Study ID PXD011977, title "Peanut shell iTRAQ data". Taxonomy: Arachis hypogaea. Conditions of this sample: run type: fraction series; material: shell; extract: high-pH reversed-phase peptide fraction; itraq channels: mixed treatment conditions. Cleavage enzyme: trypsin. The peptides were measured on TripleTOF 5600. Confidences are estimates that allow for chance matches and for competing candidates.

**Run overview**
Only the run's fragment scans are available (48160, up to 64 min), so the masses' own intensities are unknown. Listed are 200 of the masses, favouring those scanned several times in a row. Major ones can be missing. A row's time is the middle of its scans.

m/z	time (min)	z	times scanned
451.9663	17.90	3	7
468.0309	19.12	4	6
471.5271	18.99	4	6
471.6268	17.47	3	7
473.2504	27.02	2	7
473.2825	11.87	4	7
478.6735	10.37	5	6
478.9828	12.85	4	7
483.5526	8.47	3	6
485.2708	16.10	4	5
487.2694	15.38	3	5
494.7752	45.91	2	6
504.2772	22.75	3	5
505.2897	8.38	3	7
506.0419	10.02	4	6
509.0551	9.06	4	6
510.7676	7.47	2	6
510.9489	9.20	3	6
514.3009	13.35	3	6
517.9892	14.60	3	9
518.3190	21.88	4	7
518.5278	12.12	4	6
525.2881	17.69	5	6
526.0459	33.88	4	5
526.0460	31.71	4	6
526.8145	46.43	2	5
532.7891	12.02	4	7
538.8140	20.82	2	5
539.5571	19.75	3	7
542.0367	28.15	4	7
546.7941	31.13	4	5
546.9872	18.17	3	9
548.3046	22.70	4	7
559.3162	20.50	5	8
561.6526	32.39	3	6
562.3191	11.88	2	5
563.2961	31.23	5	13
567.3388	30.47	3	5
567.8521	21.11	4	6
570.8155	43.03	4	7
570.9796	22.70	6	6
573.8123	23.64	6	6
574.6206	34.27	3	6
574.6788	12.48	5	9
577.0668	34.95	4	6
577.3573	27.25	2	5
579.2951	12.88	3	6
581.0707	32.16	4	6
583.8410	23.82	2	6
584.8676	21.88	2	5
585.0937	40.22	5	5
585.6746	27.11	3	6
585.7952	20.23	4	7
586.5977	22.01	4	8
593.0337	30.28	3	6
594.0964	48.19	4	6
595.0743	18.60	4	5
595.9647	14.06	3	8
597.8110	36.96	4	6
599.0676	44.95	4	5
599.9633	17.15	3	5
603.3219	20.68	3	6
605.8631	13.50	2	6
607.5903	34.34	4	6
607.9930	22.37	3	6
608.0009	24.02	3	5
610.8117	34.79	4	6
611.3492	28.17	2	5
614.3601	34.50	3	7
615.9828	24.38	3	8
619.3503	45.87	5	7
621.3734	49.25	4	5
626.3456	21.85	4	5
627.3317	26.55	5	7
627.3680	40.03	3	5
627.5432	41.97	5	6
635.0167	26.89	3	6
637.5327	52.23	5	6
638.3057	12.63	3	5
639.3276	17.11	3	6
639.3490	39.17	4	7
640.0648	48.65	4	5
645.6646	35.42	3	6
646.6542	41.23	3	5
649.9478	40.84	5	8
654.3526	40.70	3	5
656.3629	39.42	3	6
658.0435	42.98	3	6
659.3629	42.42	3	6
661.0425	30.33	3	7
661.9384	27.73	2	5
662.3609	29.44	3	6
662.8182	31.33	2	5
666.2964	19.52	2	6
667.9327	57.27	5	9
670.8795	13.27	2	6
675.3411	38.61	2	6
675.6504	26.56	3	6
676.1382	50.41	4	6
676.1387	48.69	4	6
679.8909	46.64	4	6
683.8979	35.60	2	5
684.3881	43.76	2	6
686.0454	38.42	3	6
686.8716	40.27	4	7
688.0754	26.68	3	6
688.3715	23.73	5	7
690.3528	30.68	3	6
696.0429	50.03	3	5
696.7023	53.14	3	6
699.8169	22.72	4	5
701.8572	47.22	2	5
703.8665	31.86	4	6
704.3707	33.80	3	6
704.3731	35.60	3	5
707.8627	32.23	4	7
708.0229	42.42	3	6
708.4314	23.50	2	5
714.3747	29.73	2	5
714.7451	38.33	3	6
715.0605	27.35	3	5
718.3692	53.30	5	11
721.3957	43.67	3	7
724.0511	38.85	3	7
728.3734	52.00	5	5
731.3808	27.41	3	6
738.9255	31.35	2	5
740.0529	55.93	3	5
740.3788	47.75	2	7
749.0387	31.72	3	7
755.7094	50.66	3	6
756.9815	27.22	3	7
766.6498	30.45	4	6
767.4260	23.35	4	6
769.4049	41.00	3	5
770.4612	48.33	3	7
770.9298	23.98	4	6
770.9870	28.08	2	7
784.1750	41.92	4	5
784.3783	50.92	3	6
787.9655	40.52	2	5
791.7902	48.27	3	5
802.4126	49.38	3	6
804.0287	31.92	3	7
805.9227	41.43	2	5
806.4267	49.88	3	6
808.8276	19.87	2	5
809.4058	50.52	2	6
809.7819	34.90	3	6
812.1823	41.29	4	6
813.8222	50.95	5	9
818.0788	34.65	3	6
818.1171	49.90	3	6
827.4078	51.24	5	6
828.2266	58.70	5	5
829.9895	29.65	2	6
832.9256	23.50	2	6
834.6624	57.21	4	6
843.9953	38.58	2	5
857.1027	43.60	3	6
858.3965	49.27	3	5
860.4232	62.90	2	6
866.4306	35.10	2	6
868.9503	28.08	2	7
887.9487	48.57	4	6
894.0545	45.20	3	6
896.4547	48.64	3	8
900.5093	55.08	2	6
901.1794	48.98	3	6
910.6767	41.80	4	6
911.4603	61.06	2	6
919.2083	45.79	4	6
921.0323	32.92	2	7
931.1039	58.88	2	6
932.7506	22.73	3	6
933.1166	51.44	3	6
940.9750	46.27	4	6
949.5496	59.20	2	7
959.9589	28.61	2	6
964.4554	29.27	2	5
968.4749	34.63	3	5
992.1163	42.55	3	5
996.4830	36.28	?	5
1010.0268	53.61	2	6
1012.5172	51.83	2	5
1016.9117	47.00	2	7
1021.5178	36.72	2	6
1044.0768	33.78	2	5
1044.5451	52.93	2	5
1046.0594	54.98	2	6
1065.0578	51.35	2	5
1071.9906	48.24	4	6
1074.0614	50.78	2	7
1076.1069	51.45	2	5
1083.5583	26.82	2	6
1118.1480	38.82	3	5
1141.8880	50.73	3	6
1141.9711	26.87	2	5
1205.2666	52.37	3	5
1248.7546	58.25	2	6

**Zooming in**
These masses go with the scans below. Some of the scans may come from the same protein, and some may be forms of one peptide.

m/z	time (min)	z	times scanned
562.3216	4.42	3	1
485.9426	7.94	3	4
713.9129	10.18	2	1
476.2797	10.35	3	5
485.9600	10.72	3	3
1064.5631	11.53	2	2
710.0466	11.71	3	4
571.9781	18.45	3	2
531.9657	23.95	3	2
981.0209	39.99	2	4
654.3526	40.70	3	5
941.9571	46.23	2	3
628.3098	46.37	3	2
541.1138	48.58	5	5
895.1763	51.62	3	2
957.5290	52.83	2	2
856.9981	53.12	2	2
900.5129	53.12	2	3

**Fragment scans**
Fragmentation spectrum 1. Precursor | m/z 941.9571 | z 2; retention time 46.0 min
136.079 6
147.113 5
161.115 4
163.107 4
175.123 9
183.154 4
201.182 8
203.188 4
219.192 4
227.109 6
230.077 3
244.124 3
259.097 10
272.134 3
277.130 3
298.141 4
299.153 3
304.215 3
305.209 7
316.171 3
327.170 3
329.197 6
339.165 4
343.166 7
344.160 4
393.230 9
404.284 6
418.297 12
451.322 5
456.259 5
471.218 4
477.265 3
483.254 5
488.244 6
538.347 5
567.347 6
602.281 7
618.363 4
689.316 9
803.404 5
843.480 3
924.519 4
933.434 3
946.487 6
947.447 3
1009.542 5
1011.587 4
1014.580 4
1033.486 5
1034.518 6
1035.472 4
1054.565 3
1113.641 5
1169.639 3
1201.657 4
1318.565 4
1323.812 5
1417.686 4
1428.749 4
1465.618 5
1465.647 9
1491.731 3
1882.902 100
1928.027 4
Identified fragments: 393.230 y3 +FAR; 1318.565 y10; 1465.647 y11 +F; 418.297 b1 +(itraq8)-L
Putative peptide: (itraq8)-LFNQFEEYDFAR
Reliability: 90%
From: Ribosome assembly factor mrt4 (Ahy_B10g106068, A0A444X9M7)

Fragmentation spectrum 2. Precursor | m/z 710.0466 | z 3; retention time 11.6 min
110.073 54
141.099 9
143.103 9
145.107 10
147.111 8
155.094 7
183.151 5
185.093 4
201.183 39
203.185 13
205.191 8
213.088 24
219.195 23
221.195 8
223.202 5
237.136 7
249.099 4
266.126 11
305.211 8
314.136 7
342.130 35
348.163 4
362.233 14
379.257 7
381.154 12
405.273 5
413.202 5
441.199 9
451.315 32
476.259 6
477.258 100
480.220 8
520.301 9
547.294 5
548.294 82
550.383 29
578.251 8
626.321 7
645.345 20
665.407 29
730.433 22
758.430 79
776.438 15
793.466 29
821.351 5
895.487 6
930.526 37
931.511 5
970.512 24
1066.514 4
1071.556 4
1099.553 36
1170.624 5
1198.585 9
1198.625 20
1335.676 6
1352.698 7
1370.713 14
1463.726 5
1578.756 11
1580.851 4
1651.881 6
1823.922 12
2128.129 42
Identified fragments: 451.315 y1 +K(itraq8); 550.383 y2 +V; 665.407 y3 +D; 793.466 y4 +Q; 930.526 y5 +H; 1370.713 y9; 1580.851 y11 +PL; 1651.881 y12 +A; 362.233 b1 +(itraq8)-G; 477.258 b2 +D; 548.294 b3 +A; 645.345 b4 +P; 758.430 b5 +L; 970.512 b7 +PD; 1099.553 b8 +E; 1198.625 b9 +V; 1335.676 b10 +H; 1463.726 b11 +Q; 1578.756 b12 +D; 776.438 y4-NH3; 1352.698 y9-H2O; 520.301 a3; 730.433 a5; 1071.556 a8; 1170.624 a9; 2128.129 prec; 480.220 internal VHQD; 578.251 internal PDEVH; 110.073 Imm-H; 305.211 whole tag
Putative peptide: (itraq8)-GDAPLPDEVHQDVK(itraq8)
Reliability: 99%
From: Ara h 8 allergen isoform (Ahy_Scaffold6g108211, B0YIU5)

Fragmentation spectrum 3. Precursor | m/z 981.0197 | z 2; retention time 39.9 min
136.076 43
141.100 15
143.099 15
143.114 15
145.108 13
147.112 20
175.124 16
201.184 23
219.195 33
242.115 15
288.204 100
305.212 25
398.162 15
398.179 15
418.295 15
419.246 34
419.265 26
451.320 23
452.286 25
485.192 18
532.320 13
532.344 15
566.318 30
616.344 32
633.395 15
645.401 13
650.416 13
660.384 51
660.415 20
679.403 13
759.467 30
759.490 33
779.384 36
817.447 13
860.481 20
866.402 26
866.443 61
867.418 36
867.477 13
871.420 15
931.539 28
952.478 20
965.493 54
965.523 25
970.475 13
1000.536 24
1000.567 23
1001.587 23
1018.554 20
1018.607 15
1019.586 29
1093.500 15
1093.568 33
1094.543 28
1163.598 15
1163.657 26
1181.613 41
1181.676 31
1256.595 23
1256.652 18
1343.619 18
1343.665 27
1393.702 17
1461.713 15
Identified fragments: 451.320 y1 +K(itraq8); 650.416 y3 +QA; 452.286 b1 +(itraq8)-F; 566.318 b2 +N; 679.403 b3 +I; 633.395 y3-NH3; 305.212 whole tag
Putative peptide: (itraq8)-FNIASDLMDQAK(itraq8)
Reliability: 90%
From: Uncharacterized protein (Ahy_B03g062802, A0A444ZVR5)

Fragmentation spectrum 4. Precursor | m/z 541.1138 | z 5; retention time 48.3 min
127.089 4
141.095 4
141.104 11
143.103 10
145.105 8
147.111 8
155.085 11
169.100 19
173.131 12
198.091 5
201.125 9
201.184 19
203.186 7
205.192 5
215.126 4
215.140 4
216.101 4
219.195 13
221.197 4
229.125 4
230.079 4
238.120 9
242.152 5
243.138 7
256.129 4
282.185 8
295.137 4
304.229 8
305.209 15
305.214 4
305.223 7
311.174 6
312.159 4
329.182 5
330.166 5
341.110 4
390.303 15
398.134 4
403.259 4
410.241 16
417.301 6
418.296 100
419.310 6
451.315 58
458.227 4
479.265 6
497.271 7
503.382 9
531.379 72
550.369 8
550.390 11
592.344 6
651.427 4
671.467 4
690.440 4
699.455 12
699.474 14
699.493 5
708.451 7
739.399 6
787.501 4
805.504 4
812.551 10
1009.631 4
Identified fragments: 451.315 y1 +K(itraq8); 550.390 y2 +V; 651.427 y3 +T; 708.451 y4 +G; 805.504 y5 +P; 403.259 y5^2; 418.296 b1 +(itraq8)-L; 531.379 b2 +I; 699.474 b4 +PA; 812.551 b5 +I; 690.440 y4-H2O; 787.501 y5-H2O; 1009.631 b7-H2O; 390.303 a1; 503.382 a2; 238.120 internal PGT-H2O; 256.129 internal PGT; 329.182 internal IQS; 330.166 internal SIE; 410.241 internal PAIQ; 458.227 internal QSIE; 497.271 internal PAIQS; 305.214 whole tag
Putative peptide: (itraq8)-LIPAIQSIEIVEGN(deam)GGPGTVK(itraq8)
Reliability: 50%
Alternative assignments: (itraq8)-LIPAIQSIEIVEGNGGPGTVK(itraq8) via the M+1 peak, 40%; none of these, 10%
From: Ara h 8 allergen isoform (Ahy_Scaffold6g108211, B0YIU5)

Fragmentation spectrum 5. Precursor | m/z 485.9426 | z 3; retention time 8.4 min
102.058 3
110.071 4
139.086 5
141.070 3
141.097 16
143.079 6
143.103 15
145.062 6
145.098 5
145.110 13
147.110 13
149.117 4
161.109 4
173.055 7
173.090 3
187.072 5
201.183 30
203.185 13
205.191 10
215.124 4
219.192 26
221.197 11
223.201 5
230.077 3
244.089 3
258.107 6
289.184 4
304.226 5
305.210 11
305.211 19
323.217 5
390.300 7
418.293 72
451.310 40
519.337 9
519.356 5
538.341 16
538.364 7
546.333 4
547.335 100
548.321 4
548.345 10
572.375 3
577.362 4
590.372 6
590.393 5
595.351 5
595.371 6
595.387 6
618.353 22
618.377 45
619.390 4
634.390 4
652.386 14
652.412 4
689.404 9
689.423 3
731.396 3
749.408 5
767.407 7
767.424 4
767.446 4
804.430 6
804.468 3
Identified fragments: 451.310 y1 +K(itraq8); 538.341 y2 +S; 595.371 y3 +G; 652.386 y4 +G; 767.424 y5 +D; 418.293 b1 +(itraq8)-L; 547.335 b2 +E; 618.377 b3 +A; 689.404 b4 +A; 804.430 b5 +D; 577.362 y3-H2O; 289.184 y3-H2O^2; 634.390 y4-H2O; 749.408 y5-H2O; 390.300 a1; 519.337 a2; 590.372 a3; 143.079 internal AA; 173.055 internal DG; 230.077 internal DGG; 244.089 internal ADG; 258.107 internal AAD; 305.210 whole tag
Putative peptide: (itraq8)-LEAADGGSK(itraq8)
Reliability: 99%
From: Ara h 8 allergen isoform (Ahy_Scaffold6g108211, B0YIU5)

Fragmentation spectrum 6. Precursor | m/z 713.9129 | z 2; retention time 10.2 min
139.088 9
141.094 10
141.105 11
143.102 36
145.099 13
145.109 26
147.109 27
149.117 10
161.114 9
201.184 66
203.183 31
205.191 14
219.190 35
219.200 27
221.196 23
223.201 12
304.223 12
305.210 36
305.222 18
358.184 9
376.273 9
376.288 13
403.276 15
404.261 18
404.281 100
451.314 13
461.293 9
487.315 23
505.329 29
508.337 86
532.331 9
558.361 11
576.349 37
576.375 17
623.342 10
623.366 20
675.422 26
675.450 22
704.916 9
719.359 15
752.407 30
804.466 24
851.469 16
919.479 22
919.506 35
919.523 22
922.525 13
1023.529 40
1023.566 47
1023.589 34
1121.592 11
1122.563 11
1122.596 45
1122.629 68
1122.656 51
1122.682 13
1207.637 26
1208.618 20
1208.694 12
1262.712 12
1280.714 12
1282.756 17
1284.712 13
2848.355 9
Identified fragments: 451.314 y1 +K(itraq8); 508.337 y2 +G; 623.366 y3 +D; 752.407 y4 +E; 851.469 y5 +V; 922.525 y6 +A; 1023.566 y7 +T; 404.281 b1 +(itraq8)-V; 505.329 b2 +T; 576.375 b3 +A; 675.422 b4 +V; 804.466 b5 +E; 919.506 b6 +D; 487.315 b2-H2O; 558.361 b3-H2O; 376.288 a1; 704.916 prec-H2O^2; 305.210 whole tag
Putative peptide: (itraq8)-VTAVEDGK(itraq8)
Reliability: 99%
From: Ara h 8 allergen isoform (Ahy_Scaffold6g108211, B0YIU5)

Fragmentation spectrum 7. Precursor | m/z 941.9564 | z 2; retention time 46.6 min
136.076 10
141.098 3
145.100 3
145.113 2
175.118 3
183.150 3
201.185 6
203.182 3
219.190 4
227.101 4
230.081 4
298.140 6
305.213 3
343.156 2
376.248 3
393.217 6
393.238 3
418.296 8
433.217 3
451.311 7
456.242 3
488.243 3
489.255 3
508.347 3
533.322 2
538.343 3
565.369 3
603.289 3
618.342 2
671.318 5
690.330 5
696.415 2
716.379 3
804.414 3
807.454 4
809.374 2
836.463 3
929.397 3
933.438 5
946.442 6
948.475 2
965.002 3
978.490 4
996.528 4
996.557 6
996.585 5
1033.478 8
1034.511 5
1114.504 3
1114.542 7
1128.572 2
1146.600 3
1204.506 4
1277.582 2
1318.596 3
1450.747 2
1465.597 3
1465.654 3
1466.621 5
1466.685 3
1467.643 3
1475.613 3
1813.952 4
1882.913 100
Identified fragments: 175.118 y1 +R; 393.217 y3 +FA; 671.318 y5 +YD; 929.397 y7 +EE; 1204.506 y9 +QF; 1318.596 y10 +N; 1465.654 y11 +F; 418.296 b1 +(itraq8)-L; 565.369 b2 +F; 807.454 b4 +NQ; 933.438 prec-NH3^2; 1882.913 prec; 136.076 Imm-Y; 305.213 whole tag
Putative peptide: (itraq8)-LFNQFEEYDFAR
Reliability: 99%
From: Ribosome assembly factor mrt4 (Ahy_B10g106068, A0A444X9M7)

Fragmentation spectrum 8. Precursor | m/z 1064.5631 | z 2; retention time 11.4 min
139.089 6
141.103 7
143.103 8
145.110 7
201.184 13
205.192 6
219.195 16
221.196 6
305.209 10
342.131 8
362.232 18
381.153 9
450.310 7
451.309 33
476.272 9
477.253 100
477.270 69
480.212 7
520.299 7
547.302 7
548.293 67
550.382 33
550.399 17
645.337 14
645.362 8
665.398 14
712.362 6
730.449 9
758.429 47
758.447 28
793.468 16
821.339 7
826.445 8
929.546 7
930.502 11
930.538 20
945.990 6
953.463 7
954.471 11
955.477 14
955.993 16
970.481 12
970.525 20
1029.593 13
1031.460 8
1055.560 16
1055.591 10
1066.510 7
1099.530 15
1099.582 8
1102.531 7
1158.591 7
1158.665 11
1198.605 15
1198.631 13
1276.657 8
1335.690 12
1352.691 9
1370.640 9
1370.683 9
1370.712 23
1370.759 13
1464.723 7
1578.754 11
Same neutral mass as scan 2, at another charge and at about the same time. Shared peaks include scan 2's b10, b12, y1, y2, y3, y4, y5 and y9.
Identified fragments: 451.309 y1 +K(itraq8); 550.382 y2 +V; 665.398 y3 +D; 793.468 y4 +Q; 930.538 y5 +H; 1029.593 y6 +V; 1370.712 y9 +PDE; 826.445 y12^2 +APL; 362.232 b1 +(itraq8)-G; 477.253 b2 +D; 548.293 b3 +A; 645.362 b4 +P; 758.429 b5 +L; 970.525 b7 +PD; 1099.530 b8 +E; 1198.631 b9 +V; 1335.690 b10 +H; 1578.754 b12 +QD; 1352.691 y9-H2O; 520.299 a3; 1055.560 prec-H2O^2; 305.209 whole tag
Putative peptide: (itraq8)-GDAPLPDEVHQDVK(itraq8)
Reliability: 99%
From: Ara h 8 allergen isoform (Ahy_Scaffold6g108211, B0YIU5)

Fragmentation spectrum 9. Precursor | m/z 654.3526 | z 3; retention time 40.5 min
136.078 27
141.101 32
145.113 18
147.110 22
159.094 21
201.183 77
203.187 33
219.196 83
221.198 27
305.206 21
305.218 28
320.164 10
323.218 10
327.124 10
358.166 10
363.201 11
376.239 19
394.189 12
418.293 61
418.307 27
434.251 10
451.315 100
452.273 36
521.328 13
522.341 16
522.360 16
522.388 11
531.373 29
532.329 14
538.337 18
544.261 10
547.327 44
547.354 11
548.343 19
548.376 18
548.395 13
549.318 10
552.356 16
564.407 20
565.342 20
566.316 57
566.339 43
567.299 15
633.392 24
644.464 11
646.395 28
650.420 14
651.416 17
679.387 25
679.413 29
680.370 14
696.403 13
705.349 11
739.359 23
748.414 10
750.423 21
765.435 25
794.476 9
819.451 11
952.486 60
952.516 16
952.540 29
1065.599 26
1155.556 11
Same neutral mass as scan 3, at another charge. The peaks in common include scan 3's b2, b3, y1 and y3.
Identified fragments: 451.315 y1 +K(itraq8); 522.360 y2 +A; 650.420 y3 +Q; 765.435 y4 +D; 452.273 b1 +(itraq8)-F; 566.316 b2 +N; 679.413 b3 +I; 952.516 b6 +ASD; 1065.599 b7 +L; 633.392 y3-NH3; 748.414 y4-NH3; 819.451 b5-H2O; 538.337 a2; 651.416 a3
Putative peptide: (itraq8)-FNIASDLMDQAK(itraq8)
Reliability: 99%
From: Uncharacterized protein (Ahy_B03g062802, A0A444ZVR5)

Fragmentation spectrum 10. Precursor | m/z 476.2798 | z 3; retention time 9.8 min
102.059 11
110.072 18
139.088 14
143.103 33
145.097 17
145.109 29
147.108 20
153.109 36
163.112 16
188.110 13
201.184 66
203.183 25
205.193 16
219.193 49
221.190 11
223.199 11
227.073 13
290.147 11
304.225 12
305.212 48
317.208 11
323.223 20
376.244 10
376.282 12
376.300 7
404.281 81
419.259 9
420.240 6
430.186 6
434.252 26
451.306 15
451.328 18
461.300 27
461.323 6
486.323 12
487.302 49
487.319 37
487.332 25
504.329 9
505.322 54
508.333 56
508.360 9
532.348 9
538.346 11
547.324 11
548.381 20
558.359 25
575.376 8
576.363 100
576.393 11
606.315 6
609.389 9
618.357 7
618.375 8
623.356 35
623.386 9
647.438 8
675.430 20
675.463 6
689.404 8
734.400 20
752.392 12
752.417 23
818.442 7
The same neutral mass as scan 6, in a different charge state and at about the same time. Shared peaks include scan 6's b1, b2, b3, b4, y2, y3 and y4.
Identified fragments: 508.333 y2 +GK(itraq8); 623.356 y3 +D; 752.417 y4 +E; 404.281 b1 +(itraq8)-V; 505.322 b2 +T; 576.363 b3 +A; 675.430 b4 +V; 734.400 y4-H2O; 487.319 b2-H2O; 558.359 b3-H2O; 376.282 a1; 548.381 a3; 647.438 a4; 305.212 whole tag
Putative peptide: (itraq8)-VTAVEDGK(itraq8)
Reliability: 99%
From: Ara h 8 allergen isoform (Ahy_Scaffold6g108211, B0YIU5)

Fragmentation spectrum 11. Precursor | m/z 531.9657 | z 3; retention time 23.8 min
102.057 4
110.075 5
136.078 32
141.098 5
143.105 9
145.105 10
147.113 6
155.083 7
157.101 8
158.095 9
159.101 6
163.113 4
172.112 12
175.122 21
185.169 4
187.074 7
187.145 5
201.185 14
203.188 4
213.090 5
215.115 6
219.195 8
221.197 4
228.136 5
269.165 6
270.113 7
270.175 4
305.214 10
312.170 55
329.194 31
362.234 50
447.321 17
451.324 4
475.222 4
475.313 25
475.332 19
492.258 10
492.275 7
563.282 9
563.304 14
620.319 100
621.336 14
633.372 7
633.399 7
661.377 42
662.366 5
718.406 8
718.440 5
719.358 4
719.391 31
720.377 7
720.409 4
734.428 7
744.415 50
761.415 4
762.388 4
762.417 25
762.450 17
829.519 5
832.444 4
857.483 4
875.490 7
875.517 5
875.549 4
Identified fragments: 175.122 y1 +R; 329.194 y3 +PG; 492.258 y4 +Y; 563.304 y5 +A; 620.319 y6 +G; 719.391 y7 +V; 362.234 b1 +(itraq8)-G; 475.313 b2 +L; 661.377 b4 +GE; 762.417 b5 +T; 875.517 b6 +L; 158.095 y1-NH3; 215.115 y2-NH3; 312.170 y3-NH3; 475.222 y4-NH3; 744.415 b5-H2O; 447.321 a2; 155.083 internal PG; 187.074 internal GE; 228.136 internal VGA; 102.057 Imm-E; 136.078 Imm-Y; 305.214 whole tag
Putative peptide: (itraq8)-GLGETLVGAYPGR
Reliability: 99%
From: Uncharacterized protein (Ahy_B03g062802, A0A444ZVR5)

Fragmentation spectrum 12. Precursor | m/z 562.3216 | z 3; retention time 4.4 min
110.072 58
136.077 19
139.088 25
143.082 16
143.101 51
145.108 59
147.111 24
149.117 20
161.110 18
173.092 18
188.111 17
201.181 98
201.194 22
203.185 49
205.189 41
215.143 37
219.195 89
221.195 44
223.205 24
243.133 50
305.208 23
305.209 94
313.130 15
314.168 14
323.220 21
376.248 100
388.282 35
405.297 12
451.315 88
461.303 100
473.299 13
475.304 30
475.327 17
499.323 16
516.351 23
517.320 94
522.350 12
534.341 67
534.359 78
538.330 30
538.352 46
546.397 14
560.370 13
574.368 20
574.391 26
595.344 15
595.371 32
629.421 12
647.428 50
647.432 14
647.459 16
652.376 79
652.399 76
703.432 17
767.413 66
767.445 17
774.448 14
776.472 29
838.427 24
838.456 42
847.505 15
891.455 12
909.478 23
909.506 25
Compared with scan 5, this peptide measures about 229.14 Da heavier. Recurring here: scan 5's y1, y2, y3, y4 and y5. Shifted by that mass: that scan's b1 to 647.432 (b3 here), b2 to 776.472 (b4 here), b3 to 847.505 (b5 here).
Identified fragments: 451.315 y1 +K(itraq8); 538.352 y2 +S; 595.371 y3 +G; 652.399 y4 +G; 767.413 y5 +D; 838.456 y6 +A; 909.506 y7 +A; 534.359 b2 +TK(itraq8); 647.432 b3 +L; 776.472 b4 +E; 847.505 b5 +A; 516.351 b2-H2O; 517.320 b2-NH3; 629.421 b3-H2O; 314.168 internal LEA
Putative peptide: TK(itraq8)LEAADGGSK(itraq8)
Reliability: 99%
From: Ara h 8 allergen isoform (Ahy_Scaffold6g108211, B0YIU5)

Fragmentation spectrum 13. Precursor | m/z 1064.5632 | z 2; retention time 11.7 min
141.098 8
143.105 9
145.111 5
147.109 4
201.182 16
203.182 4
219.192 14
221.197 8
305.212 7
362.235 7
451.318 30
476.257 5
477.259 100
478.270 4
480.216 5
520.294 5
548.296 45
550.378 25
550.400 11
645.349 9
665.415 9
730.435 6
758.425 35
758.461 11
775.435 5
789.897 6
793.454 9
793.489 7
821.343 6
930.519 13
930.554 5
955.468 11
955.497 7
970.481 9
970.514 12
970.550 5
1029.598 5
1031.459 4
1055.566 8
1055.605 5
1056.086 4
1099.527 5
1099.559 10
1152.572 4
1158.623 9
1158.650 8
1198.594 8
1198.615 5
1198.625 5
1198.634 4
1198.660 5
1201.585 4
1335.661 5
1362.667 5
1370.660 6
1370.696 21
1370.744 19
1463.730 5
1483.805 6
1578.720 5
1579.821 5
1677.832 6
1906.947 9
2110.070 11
The same precursor as scan 8 and at about the same time. The peaks in common include scan 8's b5, b7, b9, b10, y1, y2, y5 and y6.
Identified fragments: 451.318 y1 +K(itraq8); 550.378 y2 +V; 665.415 y3 +D; 930.519 y5 +HQ; 1029.598 y6 +V; 1158.650 y7 +E; 1370.744 y9 +PD; 1483.805 y10 +L; 362.235 b1 +(itraq8)-G; 477.259 b2 +D; 548.296 b3 +A; 645.349 b4 +P; 758.425 b5 +L; 970.514 b7 +PD; 1099.559 b8 +E; 1198.625 b9 +V; 1335.661 b10 +H; 1463.730 b11 +Q; 789.897 b12^2 +D; 1677.832 b13 +V; 520.294 a3; 730.435 a5; 1055.566 prec-H2O^2; 305.212 whole tag
Putative peptide: (itraq8)-GDAPLPDEVHQDVK(itraq8)
Reliability: 99%
From: Ara h 8 allergen isoform (Ahy_Scaffold6g108211, B0YIU5)

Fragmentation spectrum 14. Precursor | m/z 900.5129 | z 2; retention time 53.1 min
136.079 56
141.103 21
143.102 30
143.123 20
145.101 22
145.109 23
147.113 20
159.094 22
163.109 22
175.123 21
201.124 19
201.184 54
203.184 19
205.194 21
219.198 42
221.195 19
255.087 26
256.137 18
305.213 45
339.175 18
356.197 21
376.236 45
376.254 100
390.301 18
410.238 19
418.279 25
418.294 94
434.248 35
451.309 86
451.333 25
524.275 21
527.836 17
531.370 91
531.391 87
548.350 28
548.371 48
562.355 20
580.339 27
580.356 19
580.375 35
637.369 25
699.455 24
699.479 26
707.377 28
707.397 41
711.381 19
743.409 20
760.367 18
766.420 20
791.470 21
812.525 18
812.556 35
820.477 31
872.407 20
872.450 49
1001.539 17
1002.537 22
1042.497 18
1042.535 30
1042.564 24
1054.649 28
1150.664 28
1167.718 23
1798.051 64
Identified fragments: 418.294 b1 +(itraq8)-L; 531.370 b2 +I; 699.479 b4 +PA; 812.556 b5 +I; 1054.649 b7 +QN; 1167.718 b8 +I; 390.301 a1; 305.213 whole tag
Putative peptide: (itraq8)-LIPAIQNIEIVEGS
Reliability: 60%
Alternative assignments: none of these, 40%
From: a variant or close relative of Ara h 8 allergen isoform (Ahy_Scaffold6g108211, B0YIU5), if the peptide is right

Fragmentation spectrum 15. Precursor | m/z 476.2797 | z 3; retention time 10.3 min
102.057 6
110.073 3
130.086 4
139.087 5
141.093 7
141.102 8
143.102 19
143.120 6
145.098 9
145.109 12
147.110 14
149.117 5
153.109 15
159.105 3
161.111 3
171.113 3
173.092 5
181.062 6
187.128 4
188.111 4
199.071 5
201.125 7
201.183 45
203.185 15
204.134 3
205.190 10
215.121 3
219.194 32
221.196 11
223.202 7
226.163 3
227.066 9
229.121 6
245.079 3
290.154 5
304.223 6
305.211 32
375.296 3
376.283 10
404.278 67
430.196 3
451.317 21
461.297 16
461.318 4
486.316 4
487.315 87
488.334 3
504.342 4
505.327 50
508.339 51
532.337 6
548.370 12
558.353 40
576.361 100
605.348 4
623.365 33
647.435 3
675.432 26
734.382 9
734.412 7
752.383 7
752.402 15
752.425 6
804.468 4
The same precursor as scan 10. The peaks in common include scan 10's b1, b2, b3, b4, y2, y3 and y4.
Identified fragments: 451.317 y1 +K(itraq8); 226.163 y1^2; 508.339 y2 +G; 623.365 y3 +D; 752.402 y4 +E; 404.278 b1 +(itraq8)-V; 505.327 b2 +T; 576.361 b3 +A; 675.432 b4 +V; 804.468 b5 +E; 605.348 y3-H2O; 487.315 b2-H2O; 558.353 b3-H2O; 376.283 a1; 548.370 a3; 647.435 a4; 145.098 internal TA-CO; 171.113 internal AV; 173.092 internal TA; 305.211 whole tag
Putative peptide: (itraq8)-VTAVEDGK(itraq8)
Reliability: 99%
From: Ara h 8 allergen isoform (Ahy_Scaffold6g108211, B0YIU5)

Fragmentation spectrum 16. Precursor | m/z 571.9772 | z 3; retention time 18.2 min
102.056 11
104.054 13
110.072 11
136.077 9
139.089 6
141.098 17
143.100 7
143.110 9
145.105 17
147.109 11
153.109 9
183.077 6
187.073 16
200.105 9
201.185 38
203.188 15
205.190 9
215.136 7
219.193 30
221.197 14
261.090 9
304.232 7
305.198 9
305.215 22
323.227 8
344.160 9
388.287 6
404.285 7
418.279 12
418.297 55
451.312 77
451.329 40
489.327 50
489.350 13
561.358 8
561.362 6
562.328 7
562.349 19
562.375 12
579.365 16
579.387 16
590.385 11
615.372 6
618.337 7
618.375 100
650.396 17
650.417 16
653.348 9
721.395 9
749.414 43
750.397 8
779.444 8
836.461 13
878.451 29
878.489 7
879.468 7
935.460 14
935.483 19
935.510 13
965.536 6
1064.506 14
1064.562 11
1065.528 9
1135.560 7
Identified fragments: 451.312 y1 +K(itraq8); 579.387 y2 +Q; 650.417 y3 +A; 779.444 y4 +E; 836.461 y5 +G; 965.536 y6 +E; 418.297 b1 +(itraq8)-I; 489.327 b2 +A; 618.375 b3 +E; 749.414 b4 +M; 878.451 b5 +E; 935.483 b6 +G; 1064.506 b7 +E; 1135.560 b8 +A; 561.362 y2-H2O; 562.349 y2-NH3; 590.385 a3; 261.090 internal EM; 102.056 Imm-E; 104.054 Imm-M
Putative peptide: (itraq8)-IAEMEGEAQK(itraq8)
Reliability: 99%
From: Uncharacterized protein (Ahy_B03g062802, A0A444ZVR5)

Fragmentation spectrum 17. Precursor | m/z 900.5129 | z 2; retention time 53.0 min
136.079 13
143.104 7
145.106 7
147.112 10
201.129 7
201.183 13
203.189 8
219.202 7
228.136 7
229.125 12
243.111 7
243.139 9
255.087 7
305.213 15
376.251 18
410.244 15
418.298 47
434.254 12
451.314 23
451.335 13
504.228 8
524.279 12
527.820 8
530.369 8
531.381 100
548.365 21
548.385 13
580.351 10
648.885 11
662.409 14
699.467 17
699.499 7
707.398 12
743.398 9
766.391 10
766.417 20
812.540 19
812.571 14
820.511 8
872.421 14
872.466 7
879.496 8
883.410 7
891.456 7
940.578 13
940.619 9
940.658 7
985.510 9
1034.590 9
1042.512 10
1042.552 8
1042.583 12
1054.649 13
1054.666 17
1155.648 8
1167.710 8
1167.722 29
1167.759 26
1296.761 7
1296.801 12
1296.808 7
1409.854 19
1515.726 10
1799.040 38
Identified fragments: 418.298 b1 +(itraq8)-L; 531.381 b2 +I; 699.467 b4 +PA; 812.540 b5 +I; 940.619 b6 +Q; 1054.649 b7 +N; 1167.722 b8 +I; 1296.801 b9 +E; 1409.854 b10 +I; 524.279 internal PAIQN; 305.213 whole tag
Putative peptide: (itraq8)-LIPAIQNIEIVEGS
Reliability: 99%
From: a variant or close relative of Ara h 8 allergen isoform (Ahy_Scaffold6g108211, B0YIU5)

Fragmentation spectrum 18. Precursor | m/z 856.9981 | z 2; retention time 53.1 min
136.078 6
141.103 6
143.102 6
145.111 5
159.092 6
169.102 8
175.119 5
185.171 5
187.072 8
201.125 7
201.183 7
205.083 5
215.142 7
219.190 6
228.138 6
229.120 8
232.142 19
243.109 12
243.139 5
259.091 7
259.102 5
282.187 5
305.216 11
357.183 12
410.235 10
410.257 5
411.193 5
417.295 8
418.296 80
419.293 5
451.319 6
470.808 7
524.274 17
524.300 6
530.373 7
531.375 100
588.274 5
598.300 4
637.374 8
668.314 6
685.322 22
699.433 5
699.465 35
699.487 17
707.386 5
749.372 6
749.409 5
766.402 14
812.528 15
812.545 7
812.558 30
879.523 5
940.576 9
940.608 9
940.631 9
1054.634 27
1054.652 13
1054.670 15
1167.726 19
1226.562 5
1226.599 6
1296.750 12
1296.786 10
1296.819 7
Relative to scan 17, this peptide measures about 87.03 Da lighter. The peaks in common include scan 17's b1, b2, b4, b5, b6, b7, b8 and b9.
Identified fragments: 205.083 y2 +EG; 418.296 b1 +(itraq8)-L; 531.375 b2 +I; 699.465 b4 +PA; 812.558 b5 +I; 940.608 b6 +Q; 1054.652 b7 +N; 1167.726 b8 +I; 1296.786 b9 +E; 187.072 y2-H2O; 229.120 internal VE; 243.109 internal QN; 410.235 internal PAIQ
Putative peptide: (itraq8)-LIPAIQNIEIVEG
Reliability: 99%
From: a variant or close relative of Ara h 8 allergen isoform (Ahy_Scaffold6g108211, B0YIU5)

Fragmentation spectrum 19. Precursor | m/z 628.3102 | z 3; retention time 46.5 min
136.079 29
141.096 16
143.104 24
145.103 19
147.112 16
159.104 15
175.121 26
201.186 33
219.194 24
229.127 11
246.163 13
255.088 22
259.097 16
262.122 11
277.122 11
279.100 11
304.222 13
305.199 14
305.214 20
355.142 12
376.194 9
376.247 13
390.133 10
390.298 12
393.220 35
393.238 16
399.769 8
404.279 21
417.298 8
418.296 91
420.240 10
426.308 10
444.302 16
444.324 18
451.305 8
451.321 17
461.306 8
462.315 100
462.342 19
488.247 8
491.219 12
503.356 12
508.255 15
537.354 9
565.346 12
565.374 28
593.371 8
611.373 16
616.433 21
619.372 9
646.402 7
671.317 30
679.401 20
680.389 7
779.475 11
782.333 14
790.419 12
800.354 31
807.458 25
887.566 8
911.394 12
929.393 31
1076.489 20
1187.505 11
The same neutral mass as scan 7, in a different charge state and at about the same time. The peaks in common include that scan's b1, b2, b4, y1, y3, y5 and y7.
Identified fragments: 175.121 y1 +R; 393.220 y3 +FA; 508.255 y4 +D; 671.317 y5 +Y; 800.354 y6 +E; 929.393 y7 +E; 1076.489 y8 +F; 418.296 b1 +(itraq8)-L; 565.374 b2 +F; 679.401 b3 +N; 807.458 b4 +Q; 229.127 y2-NH3; 376.194 y3-NH3; 491.219 y4-NH3; 782.333 y6-H2O; 911.394 y7-H2O; 1187.505 y9-NH3; 390.298 a1; 779.475 a4; 305.214 whole tag
Putative peptide: (itraq8)-LFNQFEEYDFAR
Reliability: 99%
From: Ribosome assembly factor mrt4 (Ahy_B10g106068, A0A444X9M7)

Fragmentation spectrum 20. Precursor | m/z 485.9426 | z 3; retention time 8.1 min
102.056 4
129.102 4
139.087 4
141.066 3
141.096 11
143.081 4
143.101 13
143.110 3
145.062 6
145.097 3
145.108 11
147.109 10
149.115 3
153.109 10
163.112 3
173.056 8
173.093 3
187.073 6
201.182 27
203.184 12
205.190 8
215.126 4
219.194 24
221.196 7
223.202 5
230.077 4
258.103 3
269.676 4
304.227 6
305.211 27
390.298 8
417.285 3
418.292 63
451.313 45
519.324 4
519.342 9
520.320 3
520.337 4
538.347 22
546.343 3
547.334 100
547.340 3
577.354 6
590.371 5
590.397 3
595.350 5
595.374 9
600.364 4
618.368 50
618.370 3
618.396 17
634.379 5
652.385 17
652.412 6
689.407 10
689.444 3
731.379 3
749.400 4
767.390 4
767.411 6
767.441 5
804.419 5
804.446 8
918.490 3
The same precursor as scan 5 and at about the same time. Shared peaks include that scan's b2, b3, b4, y1, y2, y3, y4 and y5.
Identified fragments: 451.313 y1 +K(itraq8); 538.347 y2 +S; 269.676 y2^2; 595.374 y3 +G; 652.385 y4 +G; 767.411 y5 +D; 418.292 b1 +(itraq8)-L; 547.340 b2 +E; 618.370 b3 +A; 689.407 b4 +A; 520.337 y2-H2O; 577.354 y3-H2O; 634.379 y4-H2O; 749.400 y5-H2O; 600.364 b3-H2O; 390.298 a1; 519.342 a2; 590.371 a3; 230.077 internal DGG; 305.211 whole tag
Putative peptide: (itraq8)-LEAADGGSK(itraq8)
Reliability: 99%
From: Ara h 8 allergen isoform (Ahy_Scaffold6g108211, B0YIU5)

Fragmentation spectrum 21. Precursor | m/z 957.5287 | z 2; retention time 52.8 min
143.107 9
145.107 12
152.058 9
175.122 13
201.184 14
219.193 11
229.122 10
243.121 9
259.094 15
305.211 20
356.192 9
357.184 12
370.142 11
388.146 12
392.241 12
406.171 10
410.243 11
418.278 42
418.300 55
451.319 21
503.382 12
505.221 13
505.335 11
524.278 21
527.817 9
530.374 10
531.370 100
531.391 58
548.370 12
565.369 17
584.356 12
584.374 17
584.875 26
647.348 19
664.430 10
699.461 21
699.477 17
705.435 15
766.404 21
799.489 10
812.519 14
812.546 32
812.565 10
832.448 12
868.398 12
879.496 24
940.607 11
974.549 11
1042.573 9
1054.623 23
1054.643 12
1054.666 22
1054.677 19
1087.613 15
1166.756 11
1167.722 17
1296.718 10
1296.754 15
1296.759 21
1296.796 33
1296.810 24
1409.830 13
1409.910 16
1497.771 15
Relative to scan 17, the neutral mass is about 114.03 Da heavier. The peaks in common include that scan's b1, b2, b4, b5, b6, b7, b8 and b9.
Identified fragments: 505.221 y6; 418.300 b1 +(itraq8)-L; 531.391 b2 +I; 699.477 b4 +PA; 812.546 b5 +I; 940.607 b6 +Q; 1054.666 b7 +N; 1167.722 b8 +I; 1296.796 b9 +E; 388.146 y5-H2O; 503.382 a2; 410.243 internal PAIQ
Putative peptide: (itraq8)-LIPAIQNIEIVEGSGG
Reliability: 99%
From: a variant or close relative of Ara h 8 allergen isoform (Ahy_Scaffold6g108211, B0YIU5)

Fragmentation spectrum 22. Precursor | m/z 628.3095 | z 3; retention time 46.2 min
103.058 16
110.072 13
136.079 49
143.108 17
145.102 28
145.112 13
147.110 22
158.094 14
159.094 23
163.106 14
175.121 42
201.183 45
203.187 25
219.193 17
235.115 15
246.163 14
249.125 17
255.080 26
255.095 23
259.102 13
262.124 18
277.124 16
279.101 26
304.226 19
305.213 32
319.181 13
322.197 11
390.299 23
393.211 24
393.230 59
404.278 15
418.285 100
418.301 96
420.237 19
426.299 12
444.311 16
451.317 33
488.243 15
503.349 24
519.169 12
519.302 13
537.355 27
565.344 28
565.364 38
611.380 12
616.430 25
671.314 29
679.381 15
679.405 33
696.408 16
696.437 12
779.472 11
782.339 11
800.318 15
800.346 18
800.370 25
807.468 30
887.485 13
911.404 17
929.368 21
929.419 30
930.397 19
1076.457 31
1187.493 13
Same precursor as scan 19 and at about the same time. Shared peaks include scan 19's b1, b2, b3, b4, y1, y3, y5 and y6.
Identified fragments: 175.121 y1 +R; 393.230 y3 +FA; 671.314 y5 +YD; 800.346 y6 +E; 1076.457 y8 +FE; 418.301 b1 +(itraq8)-L; 565.364 b2 +F; 679.405 b3 +N; 807.468 b4 +Q; 158.094 y1-NH3; 782.339 y6-H2O; 911.404 y7-H2O; 1187.493 y9-NH3; 390.299 a1; 779.472 a4; 136.079 Imm-Y; 305.213 whole tag
Putative peptide: (itraq8)-LFNQFEEYDFAR
Reliability: 99%
From: Ribosome assembly factor mrt4 (Ahy_B10g106068, A0A444X9M7)

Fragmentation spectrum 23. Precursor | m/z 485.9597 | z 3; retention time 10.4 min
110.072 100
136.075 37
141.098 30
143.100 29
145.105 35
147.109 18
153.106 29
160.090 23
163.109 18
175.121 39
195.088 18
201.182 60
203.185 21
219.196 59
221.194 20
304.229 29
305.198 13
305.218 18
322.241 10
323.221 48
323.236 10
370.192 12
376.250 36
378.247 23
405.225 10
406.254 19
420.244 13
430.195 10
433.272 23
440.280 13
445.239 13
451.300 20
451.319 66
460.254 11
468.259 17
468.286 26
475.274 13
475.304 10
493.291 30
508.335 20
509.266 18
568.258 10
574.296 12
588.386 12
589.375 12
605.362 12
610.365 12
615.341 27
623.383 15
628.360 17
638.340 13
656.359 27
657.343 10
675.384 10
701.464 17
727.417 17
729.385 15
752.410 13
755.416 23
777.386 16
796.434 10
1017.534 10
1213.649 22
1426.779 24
Identified fragments: 451.319 y1 +K(itraq8); 588.386 y2 +H; 701.464 y3 +L; 406.254 b1 +(itraq8)-T; 493.291 b2 +S; 656.359 b3 +Y; 755.416 b4 +V; 475.274 b2-H2O; 638.340 b3-H2O; 628.360 a3; 110.072 Imm-H; 136.075 Imm-Y
Putative peptide: (itraq8)-TSYVLHK(itraq8)
Reliability: 99%
From: Ara h 8 allergen isoform (Ahy_Scaffold6g108211, B0YIU5)

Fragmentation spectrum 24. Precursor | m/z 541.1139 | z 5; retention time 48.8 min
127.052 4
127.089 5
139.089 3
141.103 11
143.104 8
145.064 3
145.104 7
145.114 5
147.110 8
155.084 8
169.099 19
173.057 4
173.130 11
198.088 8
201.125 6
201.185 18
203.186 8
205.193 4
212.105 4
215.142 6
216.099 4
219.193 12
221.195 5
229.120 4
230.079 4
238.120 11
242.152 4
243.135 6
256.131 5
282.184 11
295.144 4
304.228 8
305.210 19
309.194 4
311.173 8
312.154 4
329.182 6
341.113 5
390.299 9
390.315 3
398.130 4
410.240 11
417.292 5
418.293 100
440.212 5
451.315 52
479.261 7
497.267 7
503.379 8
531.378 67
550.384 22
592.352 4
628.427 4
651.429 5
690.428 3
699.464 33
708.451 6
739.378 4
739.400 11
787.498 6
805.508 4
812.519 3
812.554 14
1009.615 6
Identified fragments: 451.315 y1 +K(itraq8); 550.384 y2 +V; 651.429 y3 +T; 708.451 y4 +G; 805.508 y5 +P; 418.293 b1 +(itraq8)-L; 531.378 b2 +I; 628.427 b3 +P; 699.464 b4 +A; 812.554 b5 +I; 787.498 y5-H2O; 390.299 a1; 503.379 a2; 329.182 internal IQS; 410.240 internal PAIQ; 497.267 internal PAIQS; 305.210 whole tag
Putative peptide: (itraq8)-LIPAIQSIEIVEGN(deam)GGPGTVK(itraq8)
Reliability: 40%
Alternative assignments: (itraq8)-LIPAIQSIEIVEGNGGPGTVK(itraq8) via the M+1 peak, 35%; (itraq8)-LIPAIQNIEIVEGSGGPGTVK(itraq8) via the M+1 peak, 10%
From: Ara h 8 allergen isoform (Ahy_Scaffold6g108211, B0YIU5), if the peptide is right

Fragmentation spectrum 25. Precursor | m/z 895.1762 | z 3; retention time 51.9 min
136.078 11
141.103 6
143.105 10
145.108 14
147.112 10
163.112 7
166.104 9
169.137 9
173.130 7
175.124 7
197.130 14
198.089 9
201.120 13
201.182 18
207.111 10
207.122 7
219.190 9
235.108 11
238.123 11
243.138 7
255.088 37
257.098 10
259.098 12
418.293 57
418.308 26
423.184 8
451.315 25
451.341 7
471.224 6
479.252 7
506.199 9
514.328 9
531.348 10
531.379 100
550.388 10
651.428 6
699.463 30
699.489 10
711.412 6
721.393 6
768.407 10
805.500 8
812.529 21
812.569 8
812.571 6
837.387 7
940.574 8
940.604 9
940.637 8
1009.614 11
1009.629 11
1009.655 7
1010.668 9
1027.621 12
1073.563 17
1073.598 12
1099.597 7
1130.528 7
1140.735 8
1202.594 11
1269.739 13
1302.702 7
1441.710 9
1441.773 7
Identified fragments: 451.315 y1 +K(itraq8); 550.388 y2 +V; 651.428 y3 +T; 805.500 y5 +PG; 1073.598 y9; 418.293 b1 +(itraq8)-L; 531.379 b2 +I; 699.463 b4 +PA; 940.604 b6 +IQ; 1027.621 b7 +S; 1140.735 b8 +I; 1269.739 b9 +E; 1009.629 b7-H2O
Putative peptide: (itraq8)-LIPAIQSIEIVEGN(-nh3)GGPGTVK(itraq8)
Reliability: 70%
Alternative assignments: none of these, 30%
From: Ara h 8 allergen isoform (Ahy_Scaffold6g108211, B0YIU5), if the peptide is right

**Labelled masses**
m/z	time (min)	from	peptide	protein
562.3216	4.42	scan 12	TK(itraq8)LEAADGGSK(itraq8)	Ara h 8 allergen isoform (B0YIU5)
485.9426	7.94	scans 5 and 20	(itraq8)-LEAADGGSK(itraq8)	Ara h 8 allergen isoform (B0YIU5)
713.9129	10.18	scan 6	(itraq8)-VTAVEDGK(itraq8)	Ara h 8 allergen isoform (B0YIU5)
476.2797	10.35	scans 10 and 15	(itraq8)-VTAVEDGK(itraq8)	Ara h 8 allergen isoform (B0YIU5)
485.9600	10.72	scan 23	(itraq8)-TSYVLHK(itraq8)	Ara h 8 allergen isoform (B0YIU5)
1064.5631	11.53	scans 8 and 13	(itraq8)-GDAPLPDEVHQDVK(itraq8)	Ara h 8 allergen isoform (B0YIU5)
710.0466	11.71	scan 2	(itraq8)-GDAPLPDEVHQDVK(itraq8)	Ara h 8 allergen isoform (B0YIU5)
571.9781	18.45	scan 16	(itraq8)-IAEMEGEAQK(itraq8)	Uncharacterized protein (A0A444ZVR5)
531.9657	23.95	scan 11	(itraq8)-GLGETLVGAYPGR	Uncharacterized protein (A0A444ZVR5)
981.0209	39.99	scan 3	(itraq8)-FNIASDLMDQAK(itraq8)	Uncharacterized protein (A0A444ZVR5)
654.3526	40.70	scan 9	(itraq8)-FNIASDLMDQAK(itraq8)	Uncharacterized protein (A0A444ZVR5)
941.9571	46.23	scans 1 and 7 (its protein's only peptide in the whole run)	(itraq8)-LFNQFEEYDFAR	Ribosome assembly factor mrt4 (A0A444X9M7) (rests on one peptide)
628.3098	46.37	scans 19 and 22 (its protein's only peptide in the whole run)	(itraq8)-LFNQFEEYDFAR	Ribosome assembly factor mrt4 (A0A444X9M7) (rests on one peptide)
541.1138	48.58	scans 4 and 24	(itraq8)-LIPAIQSIEIVEGN(deam)GGPGTVK(itraq8) (uncertain)	Ara h 8 allergen isoform (B0YIU5)
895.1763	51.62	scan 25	(itraq8)-LIPAIQSIEIVEGN(-nh3)GGPGTVK(itraq8) (uncertain)	Ara h 8 allergen isoform (B0YIU5), if the peptide is right
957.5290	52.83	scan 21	(itraq8)-LIPAIQNIEIVEGSGG	a variant or close relative of Ara h 8 allergen isoform (B0YIU5)
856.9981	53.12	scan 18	(itraq8)-LIPAIQNIEIVEG	a variant or close relative of Ara h 8 allergen isoform (B0YIU5)
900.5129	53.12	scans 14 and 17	(itraq8)-LIPAIQNIEIVEGS	a variant or close relative of Ara h 8 allergen isoform (B0YIU5)

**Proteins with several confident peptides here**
- Scans 2, 4, 5, 6, 8, 10, 12, 13, 15, 17, 18, 20, 21 and 23: 9 peptides of Ara h 8 allergen isoform (Ahy_Scaffold6g108211, B0YIU5) or of its close relatives. Scans 14, 24 and 25 may belong here too.
- Scans 3, 9, 11 and 16: 3 peptides of Uncharacterized protein (Ahy_B03g062802, A0A444ZVR5). These scans cover residues 579-588, 594-605 and 1346-1358 of its 1479 residues.